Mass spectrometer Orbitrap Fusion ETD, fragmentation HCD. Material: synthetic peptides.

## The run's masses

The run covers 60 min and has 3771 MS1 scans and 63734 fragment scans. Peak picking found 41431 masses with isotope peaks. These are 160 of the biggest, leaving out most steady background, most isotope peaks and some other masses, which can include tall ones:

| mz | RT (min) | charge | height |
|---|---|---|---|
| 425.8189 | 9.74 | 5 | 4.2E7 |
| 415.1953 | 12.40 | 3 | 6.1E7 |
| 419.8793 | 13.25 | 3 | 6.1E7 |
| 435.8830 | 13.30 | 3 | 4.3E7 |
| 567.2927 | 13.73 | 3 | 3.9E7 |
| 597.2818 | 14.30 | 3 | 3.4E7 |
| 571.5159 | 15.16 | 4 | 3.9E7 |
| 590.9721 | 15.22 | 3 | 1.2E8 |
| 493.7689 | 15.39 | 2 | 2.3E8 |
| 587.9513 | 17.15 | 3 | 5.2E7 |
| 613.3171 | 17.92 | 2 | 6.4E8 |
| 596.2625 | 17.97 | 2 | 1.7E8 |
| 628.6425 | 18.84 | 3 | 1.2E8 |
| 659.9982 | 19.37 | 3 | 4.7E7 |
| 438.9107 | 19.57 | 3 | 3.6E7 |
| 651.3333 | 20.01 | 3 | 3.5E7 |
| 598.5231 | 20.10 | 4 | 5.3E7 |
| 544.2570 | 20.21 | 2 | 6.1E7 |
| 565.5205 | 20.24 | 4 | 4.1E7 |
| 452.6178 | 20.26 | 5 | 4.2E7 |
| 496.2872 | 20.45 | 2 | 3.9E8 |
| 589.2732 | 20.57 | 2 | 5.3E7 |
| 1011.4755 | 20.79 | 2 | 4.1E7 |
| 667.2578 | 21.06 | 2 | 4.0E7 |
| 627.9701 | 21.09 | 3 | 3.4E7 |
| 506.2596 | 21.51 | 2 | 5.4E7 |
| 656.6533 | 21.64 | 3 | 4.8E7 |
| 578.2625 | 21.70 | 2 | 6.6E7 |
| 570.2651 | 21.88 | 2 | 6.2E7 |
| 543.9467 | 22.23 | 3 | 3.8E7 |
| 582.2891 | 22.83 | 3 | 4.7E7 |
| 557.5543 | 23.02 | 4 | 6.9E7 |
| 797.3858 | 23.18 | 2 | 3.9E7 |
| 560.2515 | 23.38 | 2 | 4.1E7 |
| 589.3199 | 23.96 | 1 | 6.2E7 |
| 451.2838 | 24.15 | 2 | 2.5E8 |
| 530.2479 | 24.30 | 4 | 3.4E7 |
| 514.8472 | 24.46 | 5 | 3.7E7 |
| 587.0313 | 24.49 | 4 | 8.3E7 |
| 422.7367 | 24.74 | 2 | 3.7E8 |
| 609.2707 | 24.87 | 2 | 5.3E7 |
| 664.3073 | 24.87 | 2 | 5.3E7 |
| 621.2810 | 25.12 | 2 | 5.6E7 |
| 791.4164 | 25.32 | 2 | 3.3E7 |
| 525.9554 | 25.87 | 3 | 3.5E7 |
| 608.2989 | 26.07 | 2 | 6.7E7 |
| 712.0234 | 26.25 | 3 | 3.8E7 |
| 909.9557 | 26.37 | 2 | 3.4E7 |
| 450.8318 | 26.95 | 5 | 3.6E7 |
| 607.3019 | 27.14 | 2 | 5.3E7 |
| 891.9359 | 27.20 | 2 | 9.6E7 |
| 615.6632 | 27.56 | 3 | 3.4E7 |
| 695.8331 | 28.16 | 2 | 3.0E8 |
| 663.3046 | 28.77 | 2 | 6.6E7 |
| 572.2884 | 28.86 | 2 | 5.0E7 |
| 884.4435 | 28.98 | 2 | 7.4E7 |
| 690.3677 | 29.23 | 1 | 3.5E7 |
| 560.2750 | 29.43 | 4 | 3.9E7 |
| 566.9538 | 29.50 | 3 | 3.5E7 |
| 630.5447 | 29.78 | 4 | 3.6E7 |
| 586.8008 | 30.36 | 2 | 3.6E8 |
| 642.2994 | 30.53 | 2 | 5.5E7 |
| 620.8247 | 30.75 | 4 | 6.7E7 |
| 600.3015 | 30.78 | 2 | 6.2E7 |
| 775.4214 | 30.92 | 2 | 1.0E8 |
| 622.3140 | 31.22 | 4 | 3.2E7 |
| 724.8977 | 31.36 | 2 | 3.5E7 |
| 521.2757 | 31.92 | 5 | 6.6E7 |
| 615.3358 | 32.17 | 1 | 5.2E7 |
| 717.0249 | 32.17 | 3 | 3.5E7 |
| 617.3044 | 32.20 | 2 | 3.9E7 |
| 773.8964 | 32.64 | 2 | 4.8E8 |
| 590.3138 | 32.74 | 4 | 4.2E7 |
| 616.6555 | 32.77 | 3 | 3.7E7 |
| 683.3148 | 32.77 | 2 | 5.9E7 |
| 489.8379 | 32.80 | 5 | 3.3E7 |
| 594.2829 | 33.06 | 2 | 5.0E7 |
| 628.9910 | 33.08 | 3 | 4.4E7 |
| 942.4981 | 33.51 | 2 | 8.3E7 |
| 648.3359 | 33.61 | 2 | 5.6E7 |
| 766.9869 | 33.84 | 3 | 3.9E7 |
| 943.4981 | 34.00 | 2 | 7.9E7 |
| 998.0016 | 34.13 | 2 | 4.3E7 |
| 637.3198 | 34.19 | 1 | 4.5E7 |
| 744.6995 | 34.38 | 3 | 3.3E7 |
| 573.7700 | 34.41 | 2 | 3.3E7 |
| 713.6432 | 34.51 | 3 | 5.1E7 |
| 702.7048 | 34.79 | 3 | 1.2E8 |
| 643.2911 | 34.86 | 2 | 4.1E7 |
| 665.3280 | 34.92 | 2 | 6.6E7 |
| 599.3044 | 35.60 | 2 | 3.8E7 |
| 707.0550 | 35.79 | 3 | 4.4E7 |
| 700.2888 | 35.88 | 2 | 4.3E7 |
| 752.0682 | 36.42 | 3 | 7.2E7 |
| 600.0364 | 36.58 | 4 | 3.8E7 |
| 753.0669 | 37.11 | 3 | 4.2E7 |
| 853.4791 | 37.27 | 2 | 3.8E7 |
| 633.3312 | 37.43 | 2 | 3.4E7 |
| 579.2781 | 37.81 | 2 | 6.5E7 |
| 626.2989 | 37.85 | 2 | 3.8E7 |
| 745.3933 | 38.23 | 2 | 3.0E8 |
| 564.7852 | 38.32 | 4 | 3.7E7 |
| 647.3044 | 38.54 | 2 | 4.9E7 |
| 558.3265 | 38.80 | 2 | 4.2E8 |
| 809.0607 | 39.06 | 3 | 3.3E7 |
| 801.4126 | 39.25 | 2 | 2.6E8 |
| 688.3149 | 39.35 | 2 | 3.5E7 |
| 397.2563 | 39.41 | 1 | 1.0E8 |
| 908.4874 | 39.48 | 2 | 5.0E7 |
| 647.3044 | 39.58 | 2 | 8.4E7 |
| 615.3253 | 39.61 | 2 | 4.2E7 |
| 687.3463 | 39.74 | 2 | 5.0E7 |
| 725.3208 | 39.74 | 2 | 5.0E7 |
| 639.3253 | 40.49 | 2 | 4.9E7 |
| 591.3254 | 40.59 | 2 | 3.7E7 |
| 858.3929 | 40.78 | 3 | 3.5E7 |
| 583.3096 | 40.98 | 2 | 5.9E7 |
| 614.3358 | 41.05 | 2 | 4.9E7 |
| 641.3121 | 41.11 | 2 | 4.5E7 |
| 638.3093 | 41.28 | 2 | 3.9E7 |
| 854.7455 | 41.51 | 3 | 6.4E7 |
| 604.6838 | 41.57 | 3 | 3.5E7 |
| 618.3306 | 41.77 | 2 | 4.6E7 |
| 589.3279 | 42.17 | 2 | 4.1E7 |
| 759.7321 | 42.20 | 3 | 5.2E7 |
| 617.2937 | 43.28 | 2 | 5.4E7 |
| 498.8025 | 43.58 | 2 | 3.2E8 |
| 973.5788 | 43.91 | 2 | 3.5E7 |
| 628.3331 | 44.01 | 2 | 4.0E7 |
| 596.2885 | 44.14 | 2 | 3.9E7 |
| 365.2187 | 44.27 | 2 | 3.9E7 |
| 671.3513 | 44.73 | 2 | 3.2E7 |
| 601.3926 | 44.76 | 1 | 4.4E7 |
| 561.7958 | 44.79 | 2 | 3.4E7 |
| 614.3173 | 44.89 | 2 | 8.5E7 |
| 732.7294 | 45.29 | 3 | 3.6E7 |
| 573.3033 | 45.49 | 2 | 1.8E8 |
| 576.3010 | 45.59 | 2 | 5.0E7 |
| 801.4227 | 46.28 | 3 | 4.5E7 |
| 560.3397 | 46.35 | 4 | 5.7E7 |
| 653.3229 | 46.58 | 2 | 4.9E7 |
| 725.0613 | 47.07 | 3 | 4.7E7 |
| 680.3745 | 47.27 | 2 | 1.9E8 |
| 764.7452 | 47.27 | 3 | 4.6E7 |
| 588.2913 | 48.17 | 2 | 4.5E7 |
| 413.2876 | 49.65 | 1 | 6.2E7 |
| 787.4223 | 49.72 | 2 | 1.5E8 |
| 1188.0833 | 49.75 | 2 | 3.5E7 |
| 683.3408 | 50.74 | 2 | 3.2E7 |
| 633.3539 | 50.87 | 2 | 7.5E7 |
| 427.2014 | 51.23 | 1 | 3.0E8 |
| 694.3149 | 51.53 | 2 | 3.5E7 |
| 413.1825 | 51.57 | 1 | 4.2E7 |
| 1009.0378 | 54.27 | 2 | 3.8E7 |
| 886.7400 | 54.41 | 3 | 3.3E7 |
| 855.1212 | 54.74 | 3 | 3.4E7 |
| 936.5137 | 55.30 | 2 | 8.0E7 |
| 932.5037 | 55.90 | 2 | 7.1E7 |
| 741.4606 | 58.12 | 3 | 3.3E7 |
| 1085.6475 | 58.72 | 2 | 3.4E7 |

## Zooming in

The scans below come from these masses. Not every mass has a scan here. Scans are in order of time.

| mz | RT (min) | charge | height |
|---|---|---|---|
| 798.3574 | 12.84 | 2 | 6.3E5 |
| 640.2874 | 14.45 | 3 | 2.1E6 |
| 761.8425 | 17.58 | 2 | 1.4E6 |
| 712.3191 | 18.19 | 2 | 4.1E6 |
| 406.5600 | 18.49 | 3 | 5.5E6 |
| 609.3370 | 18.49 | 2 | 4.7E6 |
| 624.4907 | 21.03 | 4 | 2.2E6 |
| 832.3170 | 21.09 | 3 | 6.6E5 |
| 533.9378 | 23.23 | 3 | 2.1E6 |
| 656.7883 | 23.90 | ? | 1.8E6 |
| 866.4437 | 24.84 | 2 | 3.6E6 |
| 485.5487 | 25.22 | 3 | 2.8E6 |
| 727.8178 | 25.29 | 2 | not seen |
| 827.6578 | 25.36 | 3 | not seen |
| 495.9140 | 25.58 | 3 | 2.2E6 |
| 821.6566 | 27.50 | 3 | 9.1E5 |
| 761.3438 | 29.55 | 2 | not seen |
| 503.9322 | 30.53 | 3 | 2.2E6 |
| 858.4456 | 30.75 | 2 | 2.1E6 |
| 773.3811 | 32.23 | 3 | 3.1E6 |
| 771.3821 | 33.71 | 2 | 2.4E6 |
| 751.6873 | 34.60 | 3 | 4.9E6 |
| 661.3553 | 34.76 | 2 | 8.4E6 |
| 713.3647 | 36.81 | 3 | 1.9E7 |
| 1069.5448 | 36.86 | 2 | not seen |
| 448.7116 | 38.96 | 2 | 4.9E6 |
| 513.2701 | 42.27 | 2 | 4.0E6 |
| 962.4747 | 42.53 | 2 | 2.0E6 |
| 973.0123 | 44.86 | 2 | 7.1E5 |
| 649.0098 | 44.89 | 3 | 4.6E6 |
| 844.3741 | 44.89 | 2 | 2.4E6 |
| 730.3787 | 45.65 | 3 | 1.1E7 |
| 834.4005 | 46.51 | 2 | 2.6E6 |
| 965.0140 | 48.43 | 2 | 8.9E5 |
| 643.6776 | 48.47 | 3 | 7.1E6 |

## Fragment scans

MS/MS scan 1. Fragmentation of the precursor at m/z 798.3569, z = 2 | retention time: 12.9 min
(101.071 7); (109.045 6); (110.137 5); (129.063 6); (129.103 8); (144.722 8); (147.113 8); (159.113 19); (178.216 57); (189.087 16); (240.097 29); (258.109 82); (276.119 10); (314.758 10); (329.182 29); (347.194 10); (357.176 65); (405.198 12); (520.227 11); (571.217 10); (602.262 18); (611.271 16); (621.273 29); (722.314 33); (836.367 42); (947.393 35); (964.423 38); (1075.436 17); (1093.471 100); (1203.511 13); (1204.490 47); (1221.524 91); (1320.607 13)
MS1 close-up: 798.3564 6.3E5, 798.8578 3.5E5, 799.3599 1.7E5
Putative peptide: STSVQEQNTTDEEK, probability 0.99
Assigned peaks:
1093.471: y9
1221.524: y10
258.109: b3-H2O
357.176: b4-H2O
1204.490: y10-NH3
836.367: y7
964.423: y8
947.393: y8-NH3
722.314: y6
621.273: y5
602.262: y10-H2O^2
611.271: y10^2
189.087: b2
1203.511: y10-H2O
405.198: y3
520.227: y4
276.119: b3
147.113: y1
129.103: y1-H2O
101.071: imm. Q

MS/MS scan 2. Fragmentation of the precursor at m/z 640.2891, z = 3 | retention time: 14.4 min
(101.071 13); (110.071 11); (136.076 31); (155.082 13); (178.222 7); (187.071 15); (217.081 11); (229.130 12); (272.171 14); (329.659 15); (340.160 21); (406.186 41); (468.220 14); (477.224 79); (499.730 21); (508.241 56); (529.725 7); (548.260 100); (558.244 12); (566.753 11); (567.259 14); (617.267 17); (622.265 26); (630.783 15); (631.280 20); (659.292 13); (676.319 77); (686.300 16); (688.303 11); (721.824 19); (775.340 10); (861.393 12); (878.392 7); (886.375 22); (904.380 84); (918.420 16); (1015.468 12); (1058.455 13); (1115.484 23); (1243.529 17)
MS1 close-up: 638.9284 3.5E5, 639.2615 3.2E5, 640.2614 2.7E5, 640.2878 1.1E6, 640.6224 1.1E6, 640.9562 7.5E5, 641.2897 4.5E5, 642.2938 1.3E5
Putative peptide: YGSTAHASEPGGQQAAAC[Carbamidomethyl]R, probability 0.99
Assigned peaks:
548.260: y5
904.380: b9
477.224: y4
676.319: y6
508.241: y10^2
406.186: y3
136.076: imm. Y
622.265: b13^2
1115.484: b12
886.375: b9-H2O
499.730: y10-NH3^2
340.160: int PGGQ
721.824: b15^2
1243.529: b13
617.267: b6
918.420: y9
686.300: b14^2
468.220: int PGGQQ
659.292: y6-NH3
155.082: int PG
1058.455: b11
101.071: imm. Q
1015.468: y10
558.244: b12^2
861.393: y8
110.071: imm. H
217.081: int SE
688.303: b7
775.340: b8
878.392: y18^2
529.725: b11^2

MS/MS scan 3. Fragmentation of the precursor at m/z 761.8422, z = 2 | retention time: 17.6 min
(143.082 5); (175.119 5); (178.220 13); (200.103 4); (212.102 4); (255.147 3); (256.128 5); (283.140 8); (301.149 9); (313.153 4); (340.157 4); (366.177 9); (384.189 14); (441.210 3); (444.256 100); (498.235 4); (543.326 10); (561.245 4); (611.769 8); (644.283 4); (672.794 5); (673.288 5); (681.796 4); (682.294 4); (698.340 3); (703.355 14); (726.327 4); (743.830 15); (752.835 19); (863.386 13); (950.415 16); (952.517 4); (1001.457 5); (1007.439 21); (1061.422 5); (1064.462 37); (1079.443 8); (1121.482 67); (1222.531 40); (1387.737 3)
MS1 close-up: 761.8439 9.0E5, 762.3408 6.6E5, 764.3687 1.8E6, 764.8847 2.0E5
Putative peptide: AAGTTGGGSC[Carbamidomethyl]C[Carbamidomethyl]VPTAR, probability 0.99
Assigned peaks:
444.256: y4
1121.482: y11
1222.531: y12
1064.462: y10
1007.439: y9
752.835: prec-H2O^2
950.415: y8
703.355: y6
384.189: b5-H2O
863.386: y7
543.326: y5
301.149: b4
283.140: b4-H2O
611.769: y12^2
143.082: b2
175.119: y1
1061.422: b12-H2O
200.103: b3
726.327: y15^2
498.235: b7-H2O
561.245: y11^2
682.294: y14-NH3^2
681.796: y14-H2O^2
441.210: b6-H2O

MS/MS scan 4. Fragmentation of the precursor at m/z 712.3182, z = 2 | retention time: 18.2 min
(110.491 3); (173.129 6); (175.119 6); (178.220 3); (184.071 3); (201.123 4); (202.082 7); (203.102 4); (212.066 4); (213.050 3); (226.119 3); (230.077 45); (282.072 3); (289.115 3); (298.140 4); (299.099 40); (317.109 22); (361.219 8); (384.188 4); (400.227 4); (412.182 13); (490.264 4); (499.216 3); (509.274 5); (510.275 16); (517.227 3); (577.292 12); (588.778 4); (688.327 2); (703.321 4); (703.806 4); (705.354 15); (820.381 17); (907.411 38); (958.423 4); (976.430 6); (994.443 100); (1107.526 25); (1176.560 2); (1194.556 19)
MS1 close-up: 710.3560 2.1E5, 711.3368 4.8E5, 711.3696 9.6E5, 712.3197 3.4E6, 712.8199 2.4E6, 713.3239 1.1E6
Putative peptide: NDSLSSDQSESVR, probability 0.99
Assigned peaks:
994.443: y9
230.077: b2
299.099: b3-H2O
907.411: y8
1107.526: y10
317.109: b3
1194.556: y11
820.381: y7
705.354: y6
412.182: b4-H2O
577.292: y5
361.219: y3
202.082: a2
175.119: y1
173.129: int SL-CO
976.430: y9-H2O
201.123: int SL
703.806: prec-NH3^2
588.778: y11-H2O^2
490.264: y4
212.066: b2-H2O
213.050: b2-NH3
289.115: a3
517.227: b5
499.216: b5-H2O
1176.560: y11-H2O
688.327: y6-NH3

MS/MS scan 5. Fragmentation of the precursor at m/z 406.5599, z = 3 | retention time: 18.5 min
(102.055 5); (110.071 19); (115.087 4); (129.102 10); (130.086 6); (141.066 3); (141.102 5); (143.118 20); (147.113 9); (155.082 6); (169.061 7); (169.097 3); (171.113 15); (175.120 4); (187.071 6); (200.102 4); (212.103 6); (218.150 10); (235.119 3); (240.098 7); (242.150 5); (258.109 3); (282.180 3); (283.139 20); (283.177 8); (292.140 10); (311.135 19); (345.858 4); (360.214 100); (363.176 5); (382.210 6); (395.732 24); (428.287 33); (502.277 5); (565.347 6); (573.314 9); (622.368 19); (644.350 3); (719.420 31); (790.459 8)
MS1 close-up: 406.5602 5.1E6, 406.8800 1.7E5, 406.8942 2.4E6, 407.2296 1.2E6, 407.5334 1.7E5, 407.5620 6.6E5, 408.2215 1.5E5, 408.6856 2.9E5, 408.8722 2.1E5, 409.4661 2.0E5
Putative peptide: EGAAVAPGHPLAK, probability 0.99
Assigned peaks:
360.214: y7^2
428.287: y4
719.420: y7
395.732: y8^2
143.118: int AV-CO
311.135: b4-H2O
110.071: imm. H
622.368: y6
171.113: int AV
129.102: y1-H2O
292.140: int PGH
218.150: y2
147.113: y1
573.314: int PGHPLA
790.459: y8
283.177: y5^2
169.061: b2-H2O
240.098: b3-H2O
155.082: int PG
130.086: y1-NH3
565.347: y5
187.071: b2
141.102: int AP-CO
242.150: int AAV
502.277: int PGHPL
363.176: int APGH
102.055: a1
200.102: int GAA
258.109: b3
169.097: int AP
282.180: int PLA
235.119: int HP

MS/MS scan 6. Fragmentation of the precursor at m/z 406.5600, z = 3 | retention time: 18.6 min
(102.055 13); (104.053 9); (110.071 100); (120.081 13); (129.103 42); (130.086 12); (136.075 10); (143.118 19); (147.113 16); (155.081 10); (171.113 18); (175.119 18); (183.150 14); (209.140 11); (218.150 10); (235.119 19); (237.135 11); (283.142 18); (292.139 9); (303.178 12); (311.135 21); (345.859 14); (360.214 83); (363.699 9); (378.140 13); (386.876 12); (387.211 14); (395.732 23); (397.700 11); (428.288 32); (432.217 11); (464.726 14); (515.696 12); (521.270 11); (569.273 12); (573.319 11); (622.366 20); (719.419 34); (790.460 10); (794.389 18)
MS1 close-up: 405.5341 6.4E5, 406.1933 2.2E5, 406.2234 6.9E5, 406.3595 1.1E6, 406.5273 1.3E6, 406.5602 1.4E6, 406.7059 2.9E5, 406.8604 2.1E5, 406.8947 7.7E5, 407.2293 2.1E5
Same precursor as scan 5 and at about the same time. Recurring here: that scan's y1, y2, y4, y6, y7, y7^2, y8 and y8^2.
Putative peptide: EGAAVAPGHPLAK, probability 0.99
Assigned peaks:
110.071: imm. H
360.214: y7^2
129.103: y1-H2O
719.419: y7
428.288: y4
395.732: y8^2
311.135: b4-H2O
622.366: y6
143.118: int AV-CO
235.119: int HP
171.113: int AV
147.113: y1
102.055: a1
130.086: y1-NH3
573.319: int PGHPLA
155.081: int PG
790.460: y8
218.150: y2
292.139: int PGH

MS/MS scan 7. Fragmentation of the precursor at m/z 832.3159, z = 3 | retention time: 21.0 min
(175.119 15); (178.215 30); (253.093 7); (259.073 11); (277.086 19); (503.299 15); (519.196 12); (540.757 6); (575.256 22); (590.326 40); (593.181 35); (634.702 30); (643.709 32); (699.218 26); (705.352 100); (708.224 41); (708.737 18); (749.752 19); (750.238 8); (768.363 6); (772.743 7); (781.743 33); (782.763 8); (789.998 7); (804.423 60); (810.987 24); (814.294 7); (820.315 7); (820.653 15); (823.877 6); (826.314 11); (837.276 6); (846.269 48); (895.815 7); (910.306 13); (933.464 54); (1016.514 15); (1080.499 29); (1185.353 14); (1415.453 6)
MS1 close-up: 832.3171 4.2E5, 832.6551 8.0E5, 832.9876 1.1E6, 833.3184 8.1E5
Putative peptide: HDHEM[Oxidation]EDC[Carbamidomethyl]DTEM[Oxidation]EVDSSQLR, probability 0.99
Assigned peaks:
705.352: y6
804.423: y7
933.464: y8
846.269: b13^2
708.224: b11^2
590.326: y5
593.181: b9^2
781.743: b12^2
643.709: b10^2
634.702: b10-H2O^2
1080.499: y9
699.218: b11-H2O^2
810.987: prec-CH4SO^3
277.086: int EM[Oxidation]
708.737: b11^2 13C
1016.514: y9-CH4SO
503.299: y4
175.119: y1
1185.353: b9
910.306: b7
519.196: b4
259.073: int EM[Oxidation]-H2O
826.314: prec-H2O^3
253.093: b2
772.743: b12-H2O^2
895.815: b14^2
1415.453: b11
837.276: b13-H2O^2
540.757: y9^2

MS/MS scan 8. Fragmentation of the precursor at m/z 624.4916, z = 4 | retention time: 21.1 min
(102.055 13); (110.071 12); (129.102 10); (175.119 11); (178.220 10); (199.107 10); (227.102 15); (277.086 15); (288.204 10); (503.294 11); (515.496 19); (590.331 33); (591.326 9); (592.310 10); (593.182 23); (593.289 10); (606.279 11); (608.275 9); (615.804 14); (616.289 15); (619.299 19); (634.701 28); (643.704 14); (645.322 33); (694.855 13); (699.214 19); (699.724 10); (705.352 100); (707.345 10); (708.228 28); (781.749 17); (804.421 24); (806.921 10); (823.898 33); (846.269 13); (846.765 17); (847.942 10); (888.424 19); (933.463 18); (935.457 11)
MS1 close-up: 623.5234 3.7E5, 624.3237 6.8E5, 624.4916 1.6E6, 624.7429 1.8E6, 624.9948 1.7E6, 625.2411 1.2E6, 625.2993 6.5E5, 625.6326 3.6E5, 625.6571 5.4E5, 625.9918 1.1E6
Same neutral mass as scan 7, at another charge and at about the same time. The peaks in common include scan 7's b12^2, b13^2, y1, y4, y5, y6, y7 and y8.
Putative peptide: HDHEM[Oxidation]EDC[Carbamidomethyl]DTEM[Oxidation]EVDSSQLR, probability 0.99
Assigned peaks:
705.352: y6
590.331: y5
634.701: b10-H2O^2
708.228: b11^2
804.421: y7
593.182: b9^2
933.463: y8
781.749: b12^2
846.765: b13^2 13C
277.086: int EM[Oxidation]
643.704: b10^2
846.269: b13^2
102.055: imm. E
110.071: imm. H
175.119: y1
503.294: y4
288.204: y2
591.326: y5 13C

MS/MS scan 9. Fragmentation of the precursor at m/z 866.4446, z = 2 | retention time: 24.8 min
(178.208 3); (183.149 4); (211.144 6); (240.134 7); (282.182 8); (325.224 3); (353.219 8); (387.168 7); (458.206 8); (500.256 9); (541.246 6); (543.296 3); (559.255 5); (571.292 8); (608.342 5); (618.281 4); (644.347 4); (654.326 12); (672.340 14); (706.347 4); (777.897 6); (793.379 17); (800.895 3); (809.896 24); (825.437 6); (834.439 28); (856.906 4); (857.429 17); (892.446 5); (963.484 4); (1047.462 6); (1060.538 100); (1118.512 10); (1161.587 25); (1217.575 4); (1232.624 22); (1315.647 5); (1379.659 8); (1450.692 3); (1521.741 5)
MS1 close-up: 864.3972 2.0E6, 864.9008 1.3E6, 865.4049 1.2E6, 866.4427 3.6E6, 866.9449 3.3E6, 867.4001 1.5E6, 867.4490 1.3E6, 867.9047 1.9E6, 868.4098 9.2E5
Putative peptide: LPAAM[Oxidation]ATPAVSGSNSVSR, probability 0.90
Assigned peaks:
1060.538: y11
834.439: prec-CH4SO^2
1161.587: y12
809.896: y17^2
1232.624: y13
793.379: y8
857.429: prec-H2O^2
672.340: b7
654.326: b7-H2O
500.256: b5
1379.659: y14
571.292: b6
353.219: b4
282.182: b3
458.206: int PAAM[Oxidation]A
240.134: int PAA
387.168: int PAAM[Oxidation]
211.144: b2
777.897: y17-CH4SO^2
1315.647: y14-CH4SO
892.446: y9
559.255: int PAAM[Oxidation]AT
608.342: b7-CH4SO
1521.741: y16
706.347: y7
183.149: a2
963.484: y10
644.347: a7
1450.692: y15
543.296: a6
800.895: y17-H2O^2
325.224: a4

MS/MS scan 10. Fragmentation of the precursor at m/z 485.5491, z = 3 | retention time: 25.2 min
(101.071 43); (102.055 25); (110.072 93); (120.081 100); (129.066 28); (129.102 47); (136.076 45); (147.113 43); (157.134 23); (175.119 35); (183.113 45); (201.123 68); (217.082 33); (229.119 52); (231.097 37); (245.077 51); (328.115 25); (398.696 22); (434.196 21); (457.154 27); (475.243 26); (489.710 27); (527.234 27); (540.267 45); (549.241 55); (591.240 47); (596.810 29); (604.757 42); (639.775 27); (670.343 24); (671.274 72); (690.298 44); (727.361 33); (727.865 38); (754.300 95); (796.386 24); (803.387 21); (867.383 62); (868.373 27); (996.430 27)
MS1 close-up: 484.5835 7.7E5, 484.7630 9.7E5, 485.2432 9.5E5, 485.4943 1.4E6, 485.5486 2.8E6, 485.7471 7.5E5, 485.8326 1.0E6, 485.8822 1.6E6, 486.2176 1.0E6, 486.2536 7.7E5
Putative peptide: LDETELYM[Oxidation]C[Carbamidomethyl]HK, probability 0.99
Assigned peaks:
754.300: y5
110.072: imm. H
671.274: y10^2
201.123: a2
867.383: y6
549.241: y8^2
229.119: b2
245.077: int DE
591.240: y4
129.102: y1-H2O
136.076: imm. Y
690.298: y5-CH4SO
147.113: y1
604.757: y9-H2O^2
231.097: int ET
217.082: int DE-CO
996.430: y7
527.234: y4-CH4SO
868.373: y6 13C
489.710: y7-H2O^2
102.055: imm. E
803.387: y6-CH4SO
434.196: y6^2

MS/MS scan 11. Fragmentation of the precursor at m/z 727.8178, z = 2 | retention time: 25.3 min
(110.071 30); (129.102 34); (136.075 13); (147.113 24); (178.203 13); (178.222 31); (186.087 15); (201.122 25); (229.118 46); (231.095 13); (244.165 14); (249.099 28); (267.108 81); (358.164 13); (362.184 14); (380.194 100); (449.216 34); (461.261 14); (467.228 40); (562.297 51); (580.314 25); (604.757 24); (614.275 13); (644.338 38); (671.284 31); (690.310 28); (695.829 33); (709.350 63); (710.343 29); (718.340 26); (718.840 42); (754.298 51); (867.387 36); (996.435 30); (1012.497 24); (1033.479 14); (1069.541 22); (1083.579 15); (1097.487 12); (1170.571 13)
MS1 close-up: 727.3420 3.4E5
The same neutral mass as scan 10, in a different charge state and at about the same time. The peaks in common include that scan's b2, y1, y5, y6, y7 and y10^2.
Putative peptide: LDETELYM[Oxidation]C[Carbamidomethyl]HK, probability 0.99
Assigned peaks:
754.298: y5
229.118: b2
718.840: prec-H2O^2
867.387: y6
129.102: y1-H2O
695.829: prec-CH4SO^2
671.284: y10^2
110.071: imm. H
996.435: y7
690.310: y5-CH4SO
201.122: a2
604.757: y9-H2O^2
147.113: y1
1033.479: y8-CH4SO
136.075: imm. Y
358.164: b3
1097.487: y8

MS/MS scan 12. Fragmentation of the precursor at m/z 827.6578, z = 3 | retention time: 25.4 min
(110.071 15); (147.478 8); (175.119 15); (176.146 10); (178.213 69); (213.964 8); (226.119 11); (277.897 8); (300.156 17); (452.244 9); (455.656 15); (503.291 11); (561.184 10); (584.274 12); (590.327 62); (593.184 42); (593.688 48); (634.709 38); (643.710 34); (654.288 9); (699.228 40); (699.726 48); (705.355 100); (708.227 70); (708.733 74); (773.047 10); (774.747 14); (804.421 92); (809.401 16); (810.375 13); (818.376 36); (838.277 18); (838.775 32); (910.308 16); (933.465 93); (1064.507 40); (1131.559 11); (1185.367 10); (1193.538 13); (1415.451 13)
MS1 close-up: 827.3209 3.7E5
Putative peptide: HDHEM[Oxidation]EDC[Carbamidomethyl]DTEMEVDSSQLR selected as M+2, probability 0.99
Assigned peaks:
705.355: y6
933.465: y8
804.421: y7
708.733: b11^2 13C
708.227: b11^2
590.327: y5
593.688: b9^2 13C
699.726: b11-H2O^2 13C
593.184: b9^2
1064.507: y9
699.228: b11-H2O^2
634.709: b10-H2O^2
643.710: b10^2
838.775: b13^2 13C
838.277: b13^2
910.308: b7
110.071: imm. H
455.656: b7^2
175.119: y1
1193.538: y10
1415.451: b11
503.291: y4
1185.367: b9

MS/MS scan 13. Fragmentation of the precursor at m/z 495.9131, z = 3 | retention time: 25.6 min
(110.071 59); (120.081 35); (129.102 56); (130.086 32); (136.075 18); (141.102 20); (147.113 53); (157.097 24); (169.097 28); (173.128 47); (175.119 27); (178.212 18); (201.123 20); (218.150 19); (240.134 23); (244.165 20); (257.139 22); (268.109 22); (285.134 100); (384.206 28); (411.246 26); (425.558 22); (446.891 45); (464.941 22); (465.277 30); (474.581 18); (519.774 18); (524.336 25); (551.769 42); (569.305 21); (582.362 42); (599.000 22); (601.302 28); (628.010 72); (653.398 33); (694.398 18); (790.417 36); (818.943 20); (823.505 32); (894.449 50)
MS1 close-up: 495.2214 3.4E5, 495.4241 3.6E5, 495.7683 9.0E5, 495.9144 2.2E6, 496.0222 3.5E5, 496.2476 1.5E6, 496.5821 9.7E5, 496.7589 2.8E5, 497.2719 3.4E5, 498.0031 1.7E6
Putative peptide: FHVGSAESM[Oxidation]LHVR, probability 0.85
Assigned peaks:
285.134: b2
110.071: imm. H
446.891: y12^3
551.769: y10^2
120.081: imm. F
601.302: y11^2
384.206: b3
175.119: y1
411.246: y3
524.336: y4
257.139: a2
569.305: y11-CH4SO^2
474.581: prec-CH4SO^3
519.774: y10-CH4SO^2
694.398: y6-CH4SO

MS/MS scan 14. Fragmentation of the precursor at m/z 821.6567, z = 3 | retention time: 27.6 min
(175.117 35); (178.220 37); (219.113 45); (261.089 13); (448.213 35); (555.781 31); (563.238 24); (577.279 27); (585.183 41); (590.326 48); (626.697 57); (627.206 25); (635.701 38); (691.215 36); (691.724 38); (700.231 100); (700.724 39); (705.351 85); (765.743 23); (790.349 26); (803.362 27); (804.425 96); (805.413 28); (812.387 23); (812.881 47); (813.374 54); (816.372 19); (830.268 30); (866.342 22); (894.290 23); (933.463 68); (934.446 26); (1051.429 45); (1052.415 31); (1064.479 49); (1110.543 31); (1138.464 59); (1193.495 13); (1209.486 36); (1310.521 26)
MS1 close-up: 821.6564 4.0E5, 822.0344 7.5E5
Relative to scan 7, this peptide measures about 31.98 Da lighter. The peaks in common include scan 7's y1, y5, y6, y7 and y8. Moved by the same mass, divided by the ion's charge: scan 7's b12^2 to 765.743, b13^2 to 830.268.
Putative peptide: HDHEMEDC[Carbamidomethyl]DTEMEVDSSQLR, probability 0.90
Assigned peaks:
700.231: b11^2
804.425: y7
705.351: y6
933.463: y8
626.697: b10-H2O^2
1064.479: y9
590.326: y5
585.183: b9^2
700.724: b11^2 13C
635.701: b10^2
691.724: b11-H2O^2 13C
691.215: b11-H2O^2
175.117: y1
830.268: b13^2
627.206: b10-H2O^2 13C
765.743: b12^2
894.290: b7
261.089: int EM

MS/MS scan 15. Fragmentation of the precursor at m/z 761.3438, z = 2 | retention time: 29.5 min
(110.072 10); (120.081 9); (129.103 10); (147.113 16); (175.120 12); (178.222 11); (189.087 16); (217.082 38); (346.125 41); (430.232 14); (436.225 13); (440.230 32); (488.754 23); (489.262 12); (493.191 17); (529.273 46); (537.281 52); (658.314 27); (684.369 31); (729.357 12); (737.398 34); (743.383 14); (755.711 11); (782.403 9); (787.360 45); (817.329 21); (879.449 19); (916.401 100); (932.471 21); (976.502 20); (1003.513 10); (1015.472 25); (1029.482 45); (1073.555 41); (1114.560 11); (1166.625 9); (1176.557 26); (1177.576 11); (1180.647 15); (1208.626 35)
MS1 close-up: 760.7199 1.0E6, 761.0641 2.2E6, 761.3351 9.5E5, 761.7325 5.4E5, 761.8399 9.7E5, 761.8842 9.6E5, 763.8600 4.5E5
Putative peptide: SEEFLEEEPEQR, probability 0.99
Assigned peaks:
916.401: y7
529.273: y4
1029.482: y8
787.360: y6
346.125: b3
217.082: b2
658.314: y5
1176.557: y9
493.191: b4
189.087: a2
175.120: y1
1177.576: y9 13C
120.081: imm. F

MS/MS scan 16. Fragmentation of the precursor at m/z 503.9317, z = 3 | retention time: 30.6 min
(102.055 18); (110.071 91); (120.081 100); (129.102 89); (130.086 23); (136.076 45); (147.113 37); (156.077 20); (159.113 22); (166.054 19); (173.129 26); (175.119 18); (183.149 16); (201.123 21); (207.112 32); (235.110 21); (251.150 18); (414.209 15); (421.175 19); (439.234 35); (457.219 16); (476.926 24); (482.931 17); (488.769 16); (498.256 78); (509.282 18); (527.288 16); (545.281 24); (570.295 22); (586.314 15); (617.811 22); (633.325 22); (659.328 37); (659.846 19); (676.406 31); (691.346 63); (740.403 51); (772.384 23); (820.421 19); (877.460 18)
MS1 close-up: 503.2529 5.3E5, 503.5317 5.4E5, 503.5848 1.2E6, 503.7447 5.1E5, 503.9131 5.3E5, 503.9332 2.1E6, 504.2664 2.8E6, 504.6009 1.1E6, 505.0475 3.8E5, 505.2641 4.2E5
Putative peptide: KFEEVHGILM[Oxidation]YK, probability 0.99
Assigned peaks:
120.081: imm. F
110.071: imm. H
129.102: y1-H2O
498.256: prec-NH3^3
691.346: y11^2
740.403: y6
136.076: imm. Y
147.113: y1
439.234: y7^2
676.406: y6-CH4SO
130.086: y1-NH3
617.811: y10^2
633.325: b5
570.295: y4
877.460: y7
102.055: imm. E
488.769: y8^2
527.288: b9^2
414.209: b7^2

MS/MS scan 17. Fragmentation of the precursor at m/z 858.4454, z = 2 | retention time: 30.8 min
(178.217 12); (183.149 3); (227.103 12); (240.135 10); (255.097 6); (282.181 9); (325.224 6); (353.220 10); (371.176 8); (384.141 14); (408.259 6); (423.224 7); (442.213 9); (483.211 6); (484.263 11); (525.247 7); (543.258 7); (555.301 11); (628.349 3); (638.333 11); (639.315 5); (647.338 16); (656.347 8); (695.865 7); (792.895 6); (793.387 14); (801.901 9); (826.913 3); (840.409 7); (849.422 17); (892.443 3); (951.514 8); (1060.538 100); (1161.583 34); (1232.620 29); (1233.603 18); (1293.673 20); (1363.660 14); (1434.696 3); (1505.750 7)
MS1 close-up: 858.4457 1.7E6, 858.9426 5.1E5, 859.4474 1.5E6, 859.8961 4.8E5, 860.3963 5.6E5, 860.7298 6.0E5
Relative to scan 9, the neutral mass is about 16.00 Da lighter. Recurring here: that scan's b3, b4, y8, y9, y11, y12 and y13. Shifted by that mass: that scan's b5 to 484.263, b6 to 555.301, b7 to 656.347, y14 to 1363.660, y15 to 1434.696.
Putative peptide: LPAAMATPAVSGSNSVSR, probability 0.99
Assigned peaks:
1060.538: y11
1161.583: y12
1232.620: y13
1233.603: y13 13C
849.422: prec-H2O^2
793.387: y8
1363.660: y14
638.333: b7-H2O
484.263: b5
555.301: b6
353.220: b4
240.135: int PAA
442.213: int PAAMA
801.901: y17^2
282.181: b3
371.176: int PAAM
656.347: b7
543.258: int PAAMAT
1505.750: y16
325.224: a4
792.895: y17-H2O^2
1434.696: y15
892.443: y9
628.349: a7
183.149: a2

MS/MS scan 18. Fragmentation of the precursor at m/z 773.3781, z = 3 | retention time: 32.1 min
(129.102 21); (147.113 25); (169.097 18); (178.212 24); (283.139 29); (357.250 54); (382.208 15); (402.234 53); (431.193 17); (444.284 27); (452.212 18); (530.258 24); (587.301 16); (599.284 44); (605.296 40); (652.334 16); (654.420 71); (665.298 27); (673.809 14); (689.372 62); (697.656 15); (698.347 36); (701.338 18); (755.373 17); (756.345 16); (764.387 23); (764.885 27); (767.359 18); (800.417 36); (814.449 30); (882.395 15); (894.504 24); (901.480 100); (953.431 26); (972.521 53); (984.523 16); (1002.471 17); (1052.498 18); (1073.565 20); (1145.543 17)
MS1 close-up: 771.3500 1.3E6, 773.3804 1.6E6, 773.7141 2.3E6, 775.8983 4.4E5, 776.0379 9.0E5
Putative peptide: TDEKLNVSDENTASC[Carbamidomethyl]PLSPIK, probability 0.99
Assigned peaks:
901.480: y8
654.420: y6
357.250: y3
972.521: y9
800.417: b7
814.449: y7
444.284: y4
665.298: b12-NH3^2
147.113: y1
129.102: y1-H2O
1073.565: y10
701.338: b6
1002.471: b9
587.301: b5
673.809: b12^2

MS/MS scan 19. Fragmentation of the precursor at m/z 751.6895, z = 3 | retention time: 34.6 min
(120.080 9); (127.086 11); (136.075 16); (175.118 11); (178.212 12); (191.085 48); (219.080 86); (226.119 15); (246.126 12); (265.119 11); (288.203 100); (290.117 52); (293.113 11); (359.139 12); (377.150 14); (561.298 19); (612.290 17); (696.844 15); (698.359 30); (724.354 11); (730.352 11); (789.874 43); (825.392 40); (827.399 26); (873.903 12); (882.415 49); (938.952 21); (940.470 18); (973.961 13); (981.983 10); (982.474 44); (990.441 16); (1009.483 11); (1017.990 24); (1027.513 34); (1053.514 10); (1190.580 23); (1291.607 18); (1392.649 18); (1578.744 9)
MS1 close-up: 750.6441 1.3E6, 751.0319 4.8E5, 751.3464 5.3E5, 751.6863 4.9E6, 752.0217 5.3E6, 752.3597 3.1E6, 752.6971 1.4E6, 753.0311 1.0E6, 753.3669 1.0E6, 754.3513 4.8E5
Putative peptide: M[Oxidation]AASLNAGETTYSLEHASDLR, probability 0.99
Assigned peaks:
288.203: y2
219.080: b2
290.117: b3
191.085: a2
982.474: y18^2
789.874: y14^2
825.392: y15^2
1027.513: y9
698.359: y6
827.399: y7
1017.990: y19^2
1190.580: y10
938.952: y17^2
561.298: y5
940.470: y8
136.075: imm. Y
226.119: b3-CH4SO
696.844: y12^2
377.150: b4
973.961: y18-NH3^2
359.139: b4-H2O
730.352: prec-CH4SO^3
265.119: int TY
175.118: y1
1053.514: y20^2
1578.744: y14

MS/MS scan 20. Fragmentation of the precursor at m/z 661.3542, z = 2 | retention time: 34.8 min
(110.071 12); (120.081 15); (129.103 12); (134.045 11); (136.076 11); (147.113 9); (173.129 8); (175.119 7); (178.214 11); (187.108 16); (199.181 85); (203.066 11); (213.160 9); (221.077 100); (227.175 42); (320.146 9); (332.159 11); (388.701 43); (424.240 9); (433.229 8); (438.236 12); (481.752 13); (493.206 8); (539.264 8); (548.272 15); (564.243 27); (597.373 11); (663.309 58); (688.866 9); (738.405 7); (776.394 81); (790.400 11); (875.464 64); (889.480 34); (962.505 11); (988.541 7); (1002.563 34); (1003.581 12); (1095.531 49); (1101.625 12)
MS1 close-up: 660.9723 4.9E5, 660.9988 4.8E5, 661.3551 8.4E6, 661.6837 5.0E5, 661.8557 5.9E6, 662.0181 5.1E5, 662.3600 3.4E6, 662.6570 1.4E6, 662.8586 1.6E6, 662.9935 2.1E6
Putative peptide: ILPEEHAVLVSD, probability 0.99
Assigned peaks:
221.077: y2
199.181: a2
663.309: int PEEHAV
1095.531: y10
227.175: b2
889.480: b8
1002.563: b9
564.243: int PEEHA
187.108: int VS
548.272: y10^2
1101.625: b10
1003.581: b9 13C
110.071: imm. H
134.045: y1
790.400: b7
203.066: y2-H2O
213.160: int VL
320.146: y3
493.206: int PEEH
539.264: y10-H2O^2
433.229: y4

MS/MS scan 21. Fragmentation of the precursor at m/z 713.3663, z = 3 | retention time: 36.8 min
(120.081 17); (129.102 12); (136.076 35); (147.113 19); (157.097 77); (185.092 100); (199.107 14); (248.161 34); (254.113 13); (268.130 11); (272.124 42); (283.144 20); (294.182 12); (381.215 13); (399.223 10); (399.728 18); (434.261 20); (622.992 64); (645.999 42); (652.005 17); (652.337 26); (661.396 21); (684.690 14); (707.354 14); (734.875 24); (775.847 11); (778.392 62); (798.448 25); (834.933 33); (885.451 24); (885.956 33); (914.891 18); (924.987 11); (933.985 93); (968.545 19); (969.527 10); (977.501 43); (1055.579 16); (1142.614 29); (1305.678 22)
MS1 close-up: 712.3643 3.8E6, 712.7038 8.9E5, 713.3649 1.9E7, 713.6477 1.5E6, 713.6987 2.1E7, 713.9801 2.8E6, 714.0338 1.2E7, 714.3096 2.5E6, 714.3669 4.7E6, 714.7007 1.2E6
Putative peptide: SPSPTLSYYSSGLHNISVTK, probability 0.99
Assigned peaks:
185.092: b2
933.985: y17^2
157.097: a2
622.992: y17^3
778.392: y14^2
977.501: y18^2
272.124: b3
136.076: imm. Y
248.161: y2
885.956: y16^2 13C
834.933: y15^2
1142.614: y11
652.337: b7-H2O
798.448: y7
885.451: y16^2
734.875: y13^2
1305.678: y12
434.261: y4
968.545: y9
147.113: y1
399.728: y7^2
652.005: y18^3
1055.579: y10
707.354: prec-H2O^3
199.107: int PT
254.113: b3-H2O
129.102: y1-H2O
924.987: y17-H2O^2
399.223: int SPTL

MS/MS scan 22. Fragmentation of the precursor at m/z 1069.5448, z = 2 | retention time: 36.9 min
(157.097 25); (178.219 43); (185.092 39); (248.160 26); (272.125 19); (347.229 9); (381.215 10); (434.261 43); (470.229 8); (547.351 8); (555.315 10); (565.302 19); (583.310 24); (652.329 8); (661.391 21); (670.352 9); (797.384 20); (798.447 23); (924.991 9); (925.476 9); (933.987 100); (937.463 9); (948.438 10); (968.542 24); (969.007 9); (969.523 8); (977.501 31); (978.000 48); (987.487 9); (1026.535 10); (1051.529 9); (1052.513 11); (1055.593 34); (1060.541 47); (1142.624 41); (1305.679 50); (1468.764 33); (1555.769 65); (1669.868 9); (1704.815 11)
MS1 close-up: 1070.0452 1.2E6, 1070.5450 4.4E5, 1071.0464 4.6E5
The same neutral mass as scan 21, at another charge and at about the same time. The peaks in common include scan 21's y4, y7, y9, y10, y11, y12, y17^2 and y18^2.
Putative peptide: SPSPTLSYYSSGLHNISVTK, probability 0.99
Assigned peaks:
933.987: y17^2
1555.769: y14
1305.679: y12
978.000: y18^2 13C
1060.541: prec-H2O^2
434.261: y4
1142.624: y11
185.092: b2
1055.593: y10
1468.764: y13
977.501: y18^2
248.160: y2
157.097: a2
583.310: b6
968.542: y9
798.447: y7
661.391: y6
565.302: b6-H2O
272.125: b3
1704.815: b16
555.315: a6
937.463: b18-NH3^2
925.476: y17-NH3^2
987.487: b19-H2O^2
924.991: y17-H2O^2
670.352: b7
969.007: y18-NH3^2
347.229: y3
969.523: y18-NH3^2 13C
652.329: b7-H2O
470.229: b5
547.351: y5

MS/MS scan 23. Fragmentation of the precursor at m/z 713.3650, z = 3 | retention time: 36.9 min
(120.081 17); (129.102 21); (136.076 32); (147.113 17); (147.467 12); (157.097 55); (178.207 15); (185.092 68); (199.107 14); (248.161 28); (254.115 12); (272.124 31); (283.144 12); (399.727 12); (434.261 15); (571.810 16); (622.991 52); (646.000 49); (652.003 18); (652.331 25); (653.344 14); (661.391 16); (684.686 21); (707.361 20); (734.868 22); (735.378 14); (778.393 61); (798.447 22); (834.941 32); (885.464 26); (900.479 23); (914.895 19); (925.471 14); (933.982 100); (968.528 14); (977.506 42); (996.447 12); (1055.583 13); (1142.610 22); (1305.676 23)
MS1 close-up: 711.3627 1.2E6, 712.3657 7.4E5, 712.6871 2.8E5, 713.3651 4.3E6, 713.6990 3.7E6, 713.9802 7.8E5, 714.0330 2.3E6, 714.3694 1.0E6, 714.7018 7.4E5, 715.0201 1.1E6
Same neutral mass as scan 22, in a different charge state and at about the same time. The peaks in common include scan 22's y4, y6, y7, y10, y11, y12, y17^2 and y18^2.
Putative peptide: SPSPTLSYYSSGLHNISVTK, probability 0.99
Assigned peaks:
933.982: y17^2
185.092: b2
778.393: y14^2
157.097: a2
622.991: y17^3
977.506: y18^2
136.076: imm. Y
834.941: y15^2
272.124: b3
248.161: y2
885.464: y16^2
652.331: b7-H2O
1305.676: y12
798.447: y7
1142.610: y11
734.868: y13^2
129.102: y1-H2O
707.361: prec-H2O^3
652.003: y18^3
147.113: y1
571.810: y11^2
661.391: y6
434.261: y4
653.344: y12^2
199.107: int PT
925.471: y17-NH3^2
735.378: y13^2 13C
1055.583: y10
254.115: b3-H2O
399.727: y7^2

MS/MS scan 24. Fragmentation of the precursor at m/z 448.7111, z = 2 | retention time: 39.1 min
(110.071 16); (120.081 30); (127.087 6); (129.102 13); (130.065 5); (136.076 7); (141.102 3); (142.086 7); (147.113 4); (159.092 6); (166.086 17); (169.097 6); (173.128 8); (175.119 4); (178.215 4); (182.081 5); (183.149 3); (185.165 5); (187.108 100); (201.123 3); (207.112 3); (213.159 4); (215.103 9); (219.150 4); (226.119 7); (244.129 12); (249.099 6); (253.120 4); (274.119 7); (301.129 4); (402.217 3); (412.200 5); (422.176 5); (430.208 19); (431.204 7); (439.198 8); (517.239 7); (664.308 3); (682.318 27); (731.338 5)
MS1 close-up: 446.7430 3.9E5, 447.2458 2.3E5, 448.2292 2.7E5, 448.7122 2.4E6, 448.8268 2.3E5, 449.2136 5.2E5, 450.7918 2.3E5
Putative peptide: DVDKWSF, probability 0.99
Assigned peaks:
187.108: a2
120.081: imm. F
682.318: y5
430.208: int DKW
166.086: y1
244.129: int DK
215.103: b2
439.198: y3
517.239: int DKWS
431.204: int DKW 13C
274.119: int WS
159.092: imm. W
731.338: b6
253.120: y2
664.308: y5-H2O
402.217: int KWS

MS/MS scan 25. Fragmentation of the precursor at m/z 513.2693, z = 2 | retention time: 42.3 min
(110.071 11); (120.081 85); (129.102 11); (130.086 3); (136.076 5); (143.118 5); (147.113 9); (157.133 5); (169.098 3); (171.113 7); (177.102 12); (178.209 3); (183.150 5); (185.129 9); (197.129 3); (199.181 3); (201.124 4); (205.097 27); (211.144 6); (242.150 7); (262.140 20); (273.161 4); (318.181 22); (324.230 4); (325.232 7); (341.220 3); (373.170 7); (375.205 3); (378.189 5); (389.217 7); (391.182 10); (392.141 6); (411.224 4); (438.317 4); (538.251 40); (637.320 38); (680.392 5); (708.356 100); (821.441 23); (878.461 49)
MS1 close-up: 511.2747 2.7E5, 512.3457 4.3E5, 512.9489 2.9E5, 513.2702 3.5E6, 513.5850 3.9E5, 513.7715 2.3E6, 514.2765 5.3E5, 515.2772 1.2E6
Putative peptide: FGIAVFEDK, probability 0.99
Assigned peaks:
708.356: y6
120.081: imm. F
878.461: y8
538.251: y4
637.320: y5
205.097: b2
821.441: y7
318.181: b3
262.140: y2
177.102: a2
129.102: y1-H2O
391.182: y3
147.113: y1
185.129: int IA
389.217: b4
171.113: int GI
373.170: y3-H2O
242.150: int GIA
392.141: int FED
143.118: int GI-CO
157.133: int IA-CO
411.224: y7^2
130.086: y1-NH3
341.220: int GIAV

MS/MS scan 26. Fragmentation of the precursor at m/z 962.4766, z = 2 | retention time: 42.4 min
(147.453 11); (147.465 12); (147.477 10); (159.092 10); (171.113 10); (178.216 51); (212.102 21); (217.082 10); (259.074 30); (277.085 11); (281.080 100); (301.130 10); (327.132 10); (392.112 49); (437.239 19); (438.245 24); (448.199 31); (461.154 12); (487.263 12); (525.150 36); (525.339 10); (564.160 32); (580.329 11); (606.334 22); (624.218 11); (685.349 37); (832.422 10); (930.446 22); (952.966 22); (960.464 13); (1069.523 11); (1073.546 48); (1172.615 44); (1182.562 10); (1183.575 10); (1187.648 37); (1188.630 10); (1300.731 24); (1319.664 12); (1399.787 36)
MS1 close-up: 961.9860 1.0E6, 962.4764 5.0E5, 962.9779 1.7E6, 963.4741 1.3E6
Putative peptide: AVVESQAFKNILVDEM[Oxidation]D, probability 0.90
Assigned peaks:
281.080: y2
392.112: y3-H2O
1187.648: b11
685.349: b7
525.150: y4
1399.787: b13
1300.731: b12
461.154: y4-CH4SO
624.218: y5
171.113: b2
217.082: y2-CH4SO
832.422: b8

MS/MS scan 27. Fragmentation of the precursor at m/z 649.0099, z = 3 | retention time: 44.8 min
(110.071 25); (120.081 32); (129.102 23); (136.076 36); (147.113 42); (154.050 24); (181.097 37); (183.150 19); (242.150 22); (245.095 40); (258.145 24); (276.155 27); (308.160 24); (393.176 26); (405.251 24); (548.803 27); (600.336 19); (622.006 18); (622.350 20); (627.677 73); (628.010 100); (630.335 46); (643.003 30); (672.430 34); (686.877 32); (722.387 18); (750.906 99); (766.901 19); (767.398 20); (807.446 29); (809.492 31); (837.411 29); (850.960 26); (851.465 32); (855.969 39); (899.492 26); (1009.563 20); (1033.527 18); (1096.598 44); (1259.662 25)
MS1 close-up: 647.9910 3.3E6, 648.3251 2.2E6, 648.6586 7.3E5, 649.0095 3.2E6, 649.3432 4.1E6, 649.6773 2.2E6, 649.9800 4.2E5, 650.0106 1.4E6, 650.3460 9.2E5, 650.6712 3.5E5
Putative peptide: M[Oxidation]PSLGALYSAEHGLLLEK, probability 0.99
Assigned peaks:
628.010: prec-CH4SO^3 13C
750.906: y14^2
627.677: prec-CH4SO^3
630.335: y11^2
1096.598: y10
147.113: y1
245.095: b2
181.097: b2-CH4SO
136.076: imm. Y
672.430: y6
686.877: y12^2
851.465: y16^2 13C
809.492: y7
643.003: prec-H2O^3
807.446: y15^2
548.803: y10^2
276.155: y2
850.960: y16^2
899.492: y17^2
110.071: imm. H
1259.662: y11
258.145: y2-H2O
405.251: y7^2
129.102: y1-H2O
242.150: int LGA
622.350: b7-CH4SO
1009.563: y9

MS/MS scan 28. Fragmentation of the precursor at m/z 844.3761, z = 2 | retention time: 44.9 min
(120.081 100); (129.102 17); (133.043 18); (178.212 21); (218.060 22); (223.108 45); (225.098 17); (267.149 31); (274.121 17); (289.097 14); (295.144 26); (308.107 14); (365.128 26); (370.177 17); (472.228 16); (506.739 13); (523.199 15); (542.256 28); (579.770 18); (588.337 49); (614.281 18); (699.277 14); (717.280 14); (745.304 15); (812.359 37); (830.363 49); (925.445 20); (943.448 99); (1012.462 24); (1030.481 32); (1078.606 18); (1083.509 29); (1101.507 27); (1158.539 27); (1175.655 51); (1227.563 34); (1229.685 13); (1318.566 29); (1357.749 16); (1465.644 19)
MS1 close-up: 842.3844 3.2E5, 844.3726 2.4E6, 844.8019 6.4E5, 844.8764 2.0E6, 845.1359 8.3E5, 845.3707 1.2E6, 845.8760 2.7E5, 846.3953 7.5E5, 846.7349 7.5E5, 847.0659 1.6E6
Putative peptide: SHSGSSSSLLSAGC[Carbamidomethyl]FFG, probability 0.99
Assigned peaks:
120.081: imm. F
943.448: b10
830.363: b9
223.108: y2
812.359: b9-H2O
1030.481: b11
267.149: int FF-CO
1318.566: b14
1083.509: b12-H2O
542.256: b12-H2O^2
1101.507: b12
1158.539: b13
365.128: int GC[Carbamidomethyl]F
295.144: int FF
1012.462: b11-H2O
218.060: int GC[Carbamidomethyl]
925.445: b10-H2O
1465.644: b15
133.043: imm. C(cam)
579.770: b13^2
370.177: y3
225.098: b2
472.228: b10^2
745.304: y7
289.097: int AGC[Carbamidomethyl]
308.107: int C[Carbamidomethyl]F
717.280: b8
506.739: b11-H2O^2

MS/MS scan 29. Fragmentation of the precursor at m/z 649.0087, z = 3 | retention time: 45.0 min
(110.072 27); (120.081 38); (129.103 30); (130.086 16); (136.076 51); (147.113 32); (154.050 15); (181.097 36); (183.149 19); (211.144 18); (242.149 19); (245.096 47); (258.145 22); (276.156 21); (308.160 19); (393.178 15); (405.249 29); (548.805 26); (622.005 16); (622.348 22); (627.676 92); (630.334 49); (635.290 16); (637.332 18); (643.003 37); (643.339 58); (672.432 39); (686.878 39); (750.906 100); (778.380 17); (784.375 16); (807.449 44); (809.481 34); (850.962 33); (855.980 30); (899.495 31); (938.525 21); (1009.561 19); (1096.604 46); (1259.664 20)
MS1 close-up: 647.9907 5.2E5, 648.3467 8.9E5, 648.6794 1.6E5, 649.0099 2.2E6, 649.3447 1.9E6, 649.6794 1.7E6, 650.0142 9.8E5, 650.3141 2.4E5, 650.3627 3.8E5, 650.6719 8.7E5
The same precursor as scan 27 and at about the same time. Recurring here: that scan's y10^2, y11, y11^2, y12^2, y14^2, y15^2, y16^2 and y17^2.
Putative peptide: M[Oxidation]PSLGALYSAEHGLLLEK, probability 0.99
Assigned peaks:
750.906: y14^2
627.676: prec-CH4SO^3
643.339: prec-NH3^3
136.076: imm. Y
630.334: y11^2
245.096: b2
1096.604: y10
807.449: y15^2
672.432: y6
686.878: y12^2
643.003: prec-H2O^3
181.097: b2-CH4SO
809.481: y7
850.962: y16^2
147.113: y1
899.495: y17^2
129.103: y1-H2O
405.249: y7^2
110.072: imm. H
548.805: y10^2
258.145: y2-H2O
622.348: b7-CH4SO
276.156: y2
938.525: y8
1259.664: y11
1009.561: y9
242.149: int LGA
130.086: y1-NH3

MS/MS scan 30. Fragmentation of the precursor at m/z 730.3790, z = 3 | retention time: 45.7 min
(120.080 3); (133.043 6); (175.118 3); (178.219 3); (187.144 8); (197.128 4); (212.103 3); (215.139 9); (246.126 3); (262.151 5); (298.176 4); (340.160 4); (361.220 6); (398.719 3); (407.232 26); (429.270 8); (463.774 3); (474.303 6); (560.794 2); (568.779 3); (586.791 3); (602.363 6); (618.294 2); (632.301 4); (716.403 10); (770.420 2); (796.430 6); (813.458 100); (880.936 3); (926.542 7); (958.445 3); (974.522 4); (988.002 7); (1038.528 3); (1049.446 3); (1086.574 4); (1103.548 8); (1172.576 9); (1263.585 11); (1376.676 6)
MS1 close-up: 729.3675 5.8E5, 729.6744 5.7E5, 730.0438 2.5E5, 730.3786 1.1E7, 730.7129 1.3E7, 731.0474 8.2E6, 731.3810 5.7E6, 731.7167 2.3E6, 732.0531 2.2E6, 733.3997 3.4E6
Putative peptide: LTTIGHFGFEC[Carbamidomethyl]LPNQLVSR, probability 0.99
Assigned peaks:
813.458: y7
407.232: y7^2
1263.585: b11
716.403: y6
215.139: b2
429.270: b4
187.144: a2
1103.548: b10
988.002: y17^2
926.542: y8
1376.676: b12
474.303: y4
796.430: y7-NH3
602.363: y5
133.043: imm. C(cam)
361.220: y3
262.151: y2
298.176: b3-H2O
1086.574: y9
197.128: b2-H2O
340.160: int PNQ
632.301: b11^2
1038.528: y18^2
880.936: y15^2
212.103: int PN
175.118: y1
463.774: y8^2
120.080: imm. F
398.719: y7-NH3^2
770.420: b7

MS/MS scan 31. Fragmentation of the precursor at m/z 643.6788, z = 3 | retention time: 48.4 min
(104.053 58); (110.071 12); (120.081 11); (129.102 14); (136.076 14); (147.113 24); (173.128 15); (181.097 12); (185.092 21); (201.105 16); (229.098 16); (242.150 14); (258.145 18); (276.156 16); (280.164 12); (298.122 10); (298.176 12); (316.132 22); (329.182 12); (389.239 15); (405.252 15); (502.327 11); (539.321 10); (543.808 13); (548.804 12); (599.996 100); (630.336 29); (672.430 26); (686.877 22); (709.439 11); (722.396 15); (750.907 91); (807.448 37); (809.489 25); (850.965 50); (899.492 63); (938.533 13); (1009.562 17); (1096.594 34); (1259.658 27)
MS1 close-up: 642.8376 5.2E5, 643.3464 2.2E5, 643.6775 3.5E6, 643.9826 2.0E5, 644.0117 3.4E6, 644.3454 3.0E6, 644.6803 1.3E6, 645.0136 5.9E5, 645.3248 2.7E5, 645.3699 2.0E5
Relative to scan 29, the neutral mass is about 15.99 Da lighter. The peaks in common include scan 29's y10^2, y11, y11^2, y12^2, y14^2, y15^2, y16^2 and y17^2. Shifted by that mass: scan 29's b2 to 229.098.
Putative peptide: MPSLGALYSAEHGLLLEK, probability 0.99
Assigned peaks:
599.996: y17^3
750.907: y14^2
899.492: y17^2
104.053: imm. M
850.965: y16^2
807.448: y15^2
1096.594: y10
630.336: y11^2
1259.658: y11
672.430: y6
809.489: y7
147.113: y1
686.877: y12^2
316.132: b3
185.092: int PS
258.145: y2-H2O
1009.562: y9
201.105: a2
276.156: y2
229.098: b2
722.396: y13^2
389.239: y3
405.252: y7^2
129.102: y1-H2O
136.076: imm. Y
242.150: int LGA
938.533: y8
548.804: y10^2
110.071: imm. H
329.182: int SLGA
298.176: int PSL
280.164: int PSL-H2O
502.327: y4
539.321: int PSLGAL
298.122: b3-H2O

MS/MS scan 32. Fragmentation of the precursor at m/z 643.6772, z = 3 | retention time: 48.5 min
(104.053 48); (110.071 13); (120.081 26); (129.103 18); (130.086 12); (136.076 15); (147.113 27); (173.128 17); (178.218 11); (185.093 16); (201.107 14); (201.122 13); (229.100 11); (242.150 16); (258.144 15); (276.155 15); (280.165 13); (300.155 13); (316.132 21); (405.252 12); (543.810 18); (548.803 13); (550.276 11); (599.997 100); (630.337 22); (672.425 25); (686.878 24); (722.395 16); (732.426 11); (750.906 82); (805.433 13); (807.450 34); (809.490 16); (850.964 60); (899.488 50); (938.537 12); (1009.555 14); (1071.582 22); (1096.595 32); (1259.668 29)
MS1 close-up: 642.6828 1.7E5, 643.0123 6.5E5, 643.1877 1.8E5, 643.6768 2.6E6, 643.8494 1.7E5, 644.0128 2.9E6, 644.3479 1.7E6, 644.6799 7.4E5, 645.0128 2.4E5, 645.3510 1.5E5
The same precursor as scan 31 and at about the same time. Shared peaks include scan 31's y11^2, y12^2, y13^2, y14^2, y15^2, y16^2, y17^2 and y17^3.
Putative peptide: MPSLGALYSAEHGLLLEK, probability 0.99
Assigned peaks:
599.997: y17^3
750.906: y14^2
850.964: y16^2
899.488: y17^2
104.053: imm. M
807.450: y15^2
1096.595: y10
1259.668: y11
147.113: y1
672.425: y6
686.878: y12^2
630.337: y11^2
316.132: b3
129.103: y1-H2O
173.128: int SL-CO
809.490: y7
722.395: y13^2
185.093: int PS
242.150: int LGA
258.144: y2-H2O
136.076: imm. Y
276.155: y2
201.107: a2
1009.555: y9
110.071: imm. H
548.803: y10^2
201.122: int SL
405.252: y7^2
938.537: y8
130.086: y1-NH3
229.100: b2

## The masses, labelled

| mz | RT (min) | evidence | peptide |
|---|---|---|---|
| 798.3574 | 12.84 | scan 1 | STSVQEQNTTDEEK |
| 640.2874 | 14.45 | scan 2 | YGSTAHASEPGGQQAAAC[Carbamidomethyl]R |
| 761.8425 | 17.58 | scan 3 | AAGTTGGGSC[Carbamidomethyl]C[Carbamidomethyl]VPTAR |
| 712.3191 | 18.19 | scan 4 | NDSLSSDQSESVR |
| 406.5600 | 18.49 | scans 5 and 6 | EGAAVAPGHPLAK |
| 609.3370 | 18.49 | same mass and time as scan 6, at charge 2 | EGAAVAPGHPLAK |
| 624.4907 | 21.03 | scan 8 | HDHEM[Oxidation]EDC[Carbamidomethyl]DTEM[Oxidation]EVDSSQLR |
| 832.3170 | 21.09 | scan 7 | HDHEM[Oxidation]EDC[Carbamidomethyl]DTEM[Oxidation]EVDSSQLR |
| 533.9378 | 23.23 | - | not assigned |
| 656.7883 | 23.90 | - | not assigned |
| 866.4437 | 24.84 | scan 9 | LPAAM[Oxidation]ATPAVSGSNSVSR |
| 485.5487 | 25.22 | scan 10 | LDETELYM[Oxidation]C[Carbamidomethyl]HK |
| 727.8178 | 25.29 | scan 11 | LDETELYM[Oxidation]C[Carbamidomethyl]HK |
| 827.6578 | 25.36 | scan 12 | HDHEM[Oxidation]EDC[Carbamidomethyl]DTEMEVDSSQLR selected as M+2 |
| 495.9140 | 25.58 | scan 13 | FHVGSAESM[Oxidation]LHVR |
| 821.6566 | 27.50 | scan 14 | HDHEMEDC[Carbamidomethyl]DTEMEVDSSQLR |
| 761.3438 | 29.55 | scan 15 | SEEFLEEEPEQR |
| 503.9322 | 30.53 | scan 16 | KFEEVHGILM[Oxidation]YK |
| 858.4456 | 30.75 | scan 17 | LPAAMATPAVSGSNSVSR |
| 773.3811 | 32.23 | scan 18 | TDEKLNVSDENTASC[Carbamidomethyl]PLSPIK |
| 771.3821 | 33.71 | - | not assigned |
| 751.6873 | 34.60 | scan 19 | M[Oxidation]AASLNAGETTYSLEHASDLR |
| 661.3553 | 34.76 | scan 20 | ILPEEHAVLVSD |
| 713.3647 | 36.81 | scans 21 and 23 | SPSPTLSYYSSGLHNISVTK |
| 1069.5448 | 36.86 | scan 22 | SPSPTLSYYSSGLHNISVTK |
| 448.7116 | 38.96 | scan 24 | DVDKWSF |
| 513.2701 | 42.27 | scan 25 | FGIAVFEDK |
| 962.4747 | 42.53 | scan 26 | AVVESQAFKNILVDEM[Oxidation]D |
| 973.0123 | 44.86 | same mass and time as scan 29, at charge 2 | M[Oxidation]PSLGALYSAEHGLLLEK |
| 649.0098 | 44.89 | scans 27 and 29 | M[Oxidation]PSLGALYSAEHGLLLEK |
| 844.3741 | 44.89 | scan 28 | SHSGSSSSLLSAGC[Carbamidomethyl]FFG |
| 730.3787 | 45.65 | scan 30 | LTTIGHFGFEC[Carbamidomethyl]LPNQLVSR |
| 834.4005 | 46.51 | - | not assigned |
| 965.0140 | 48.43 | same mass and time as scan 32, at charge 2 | MPSLGALYSAEHGLLLEK |
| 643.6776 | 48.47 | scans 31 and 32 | MPSLGALYSAEHGLLLEK |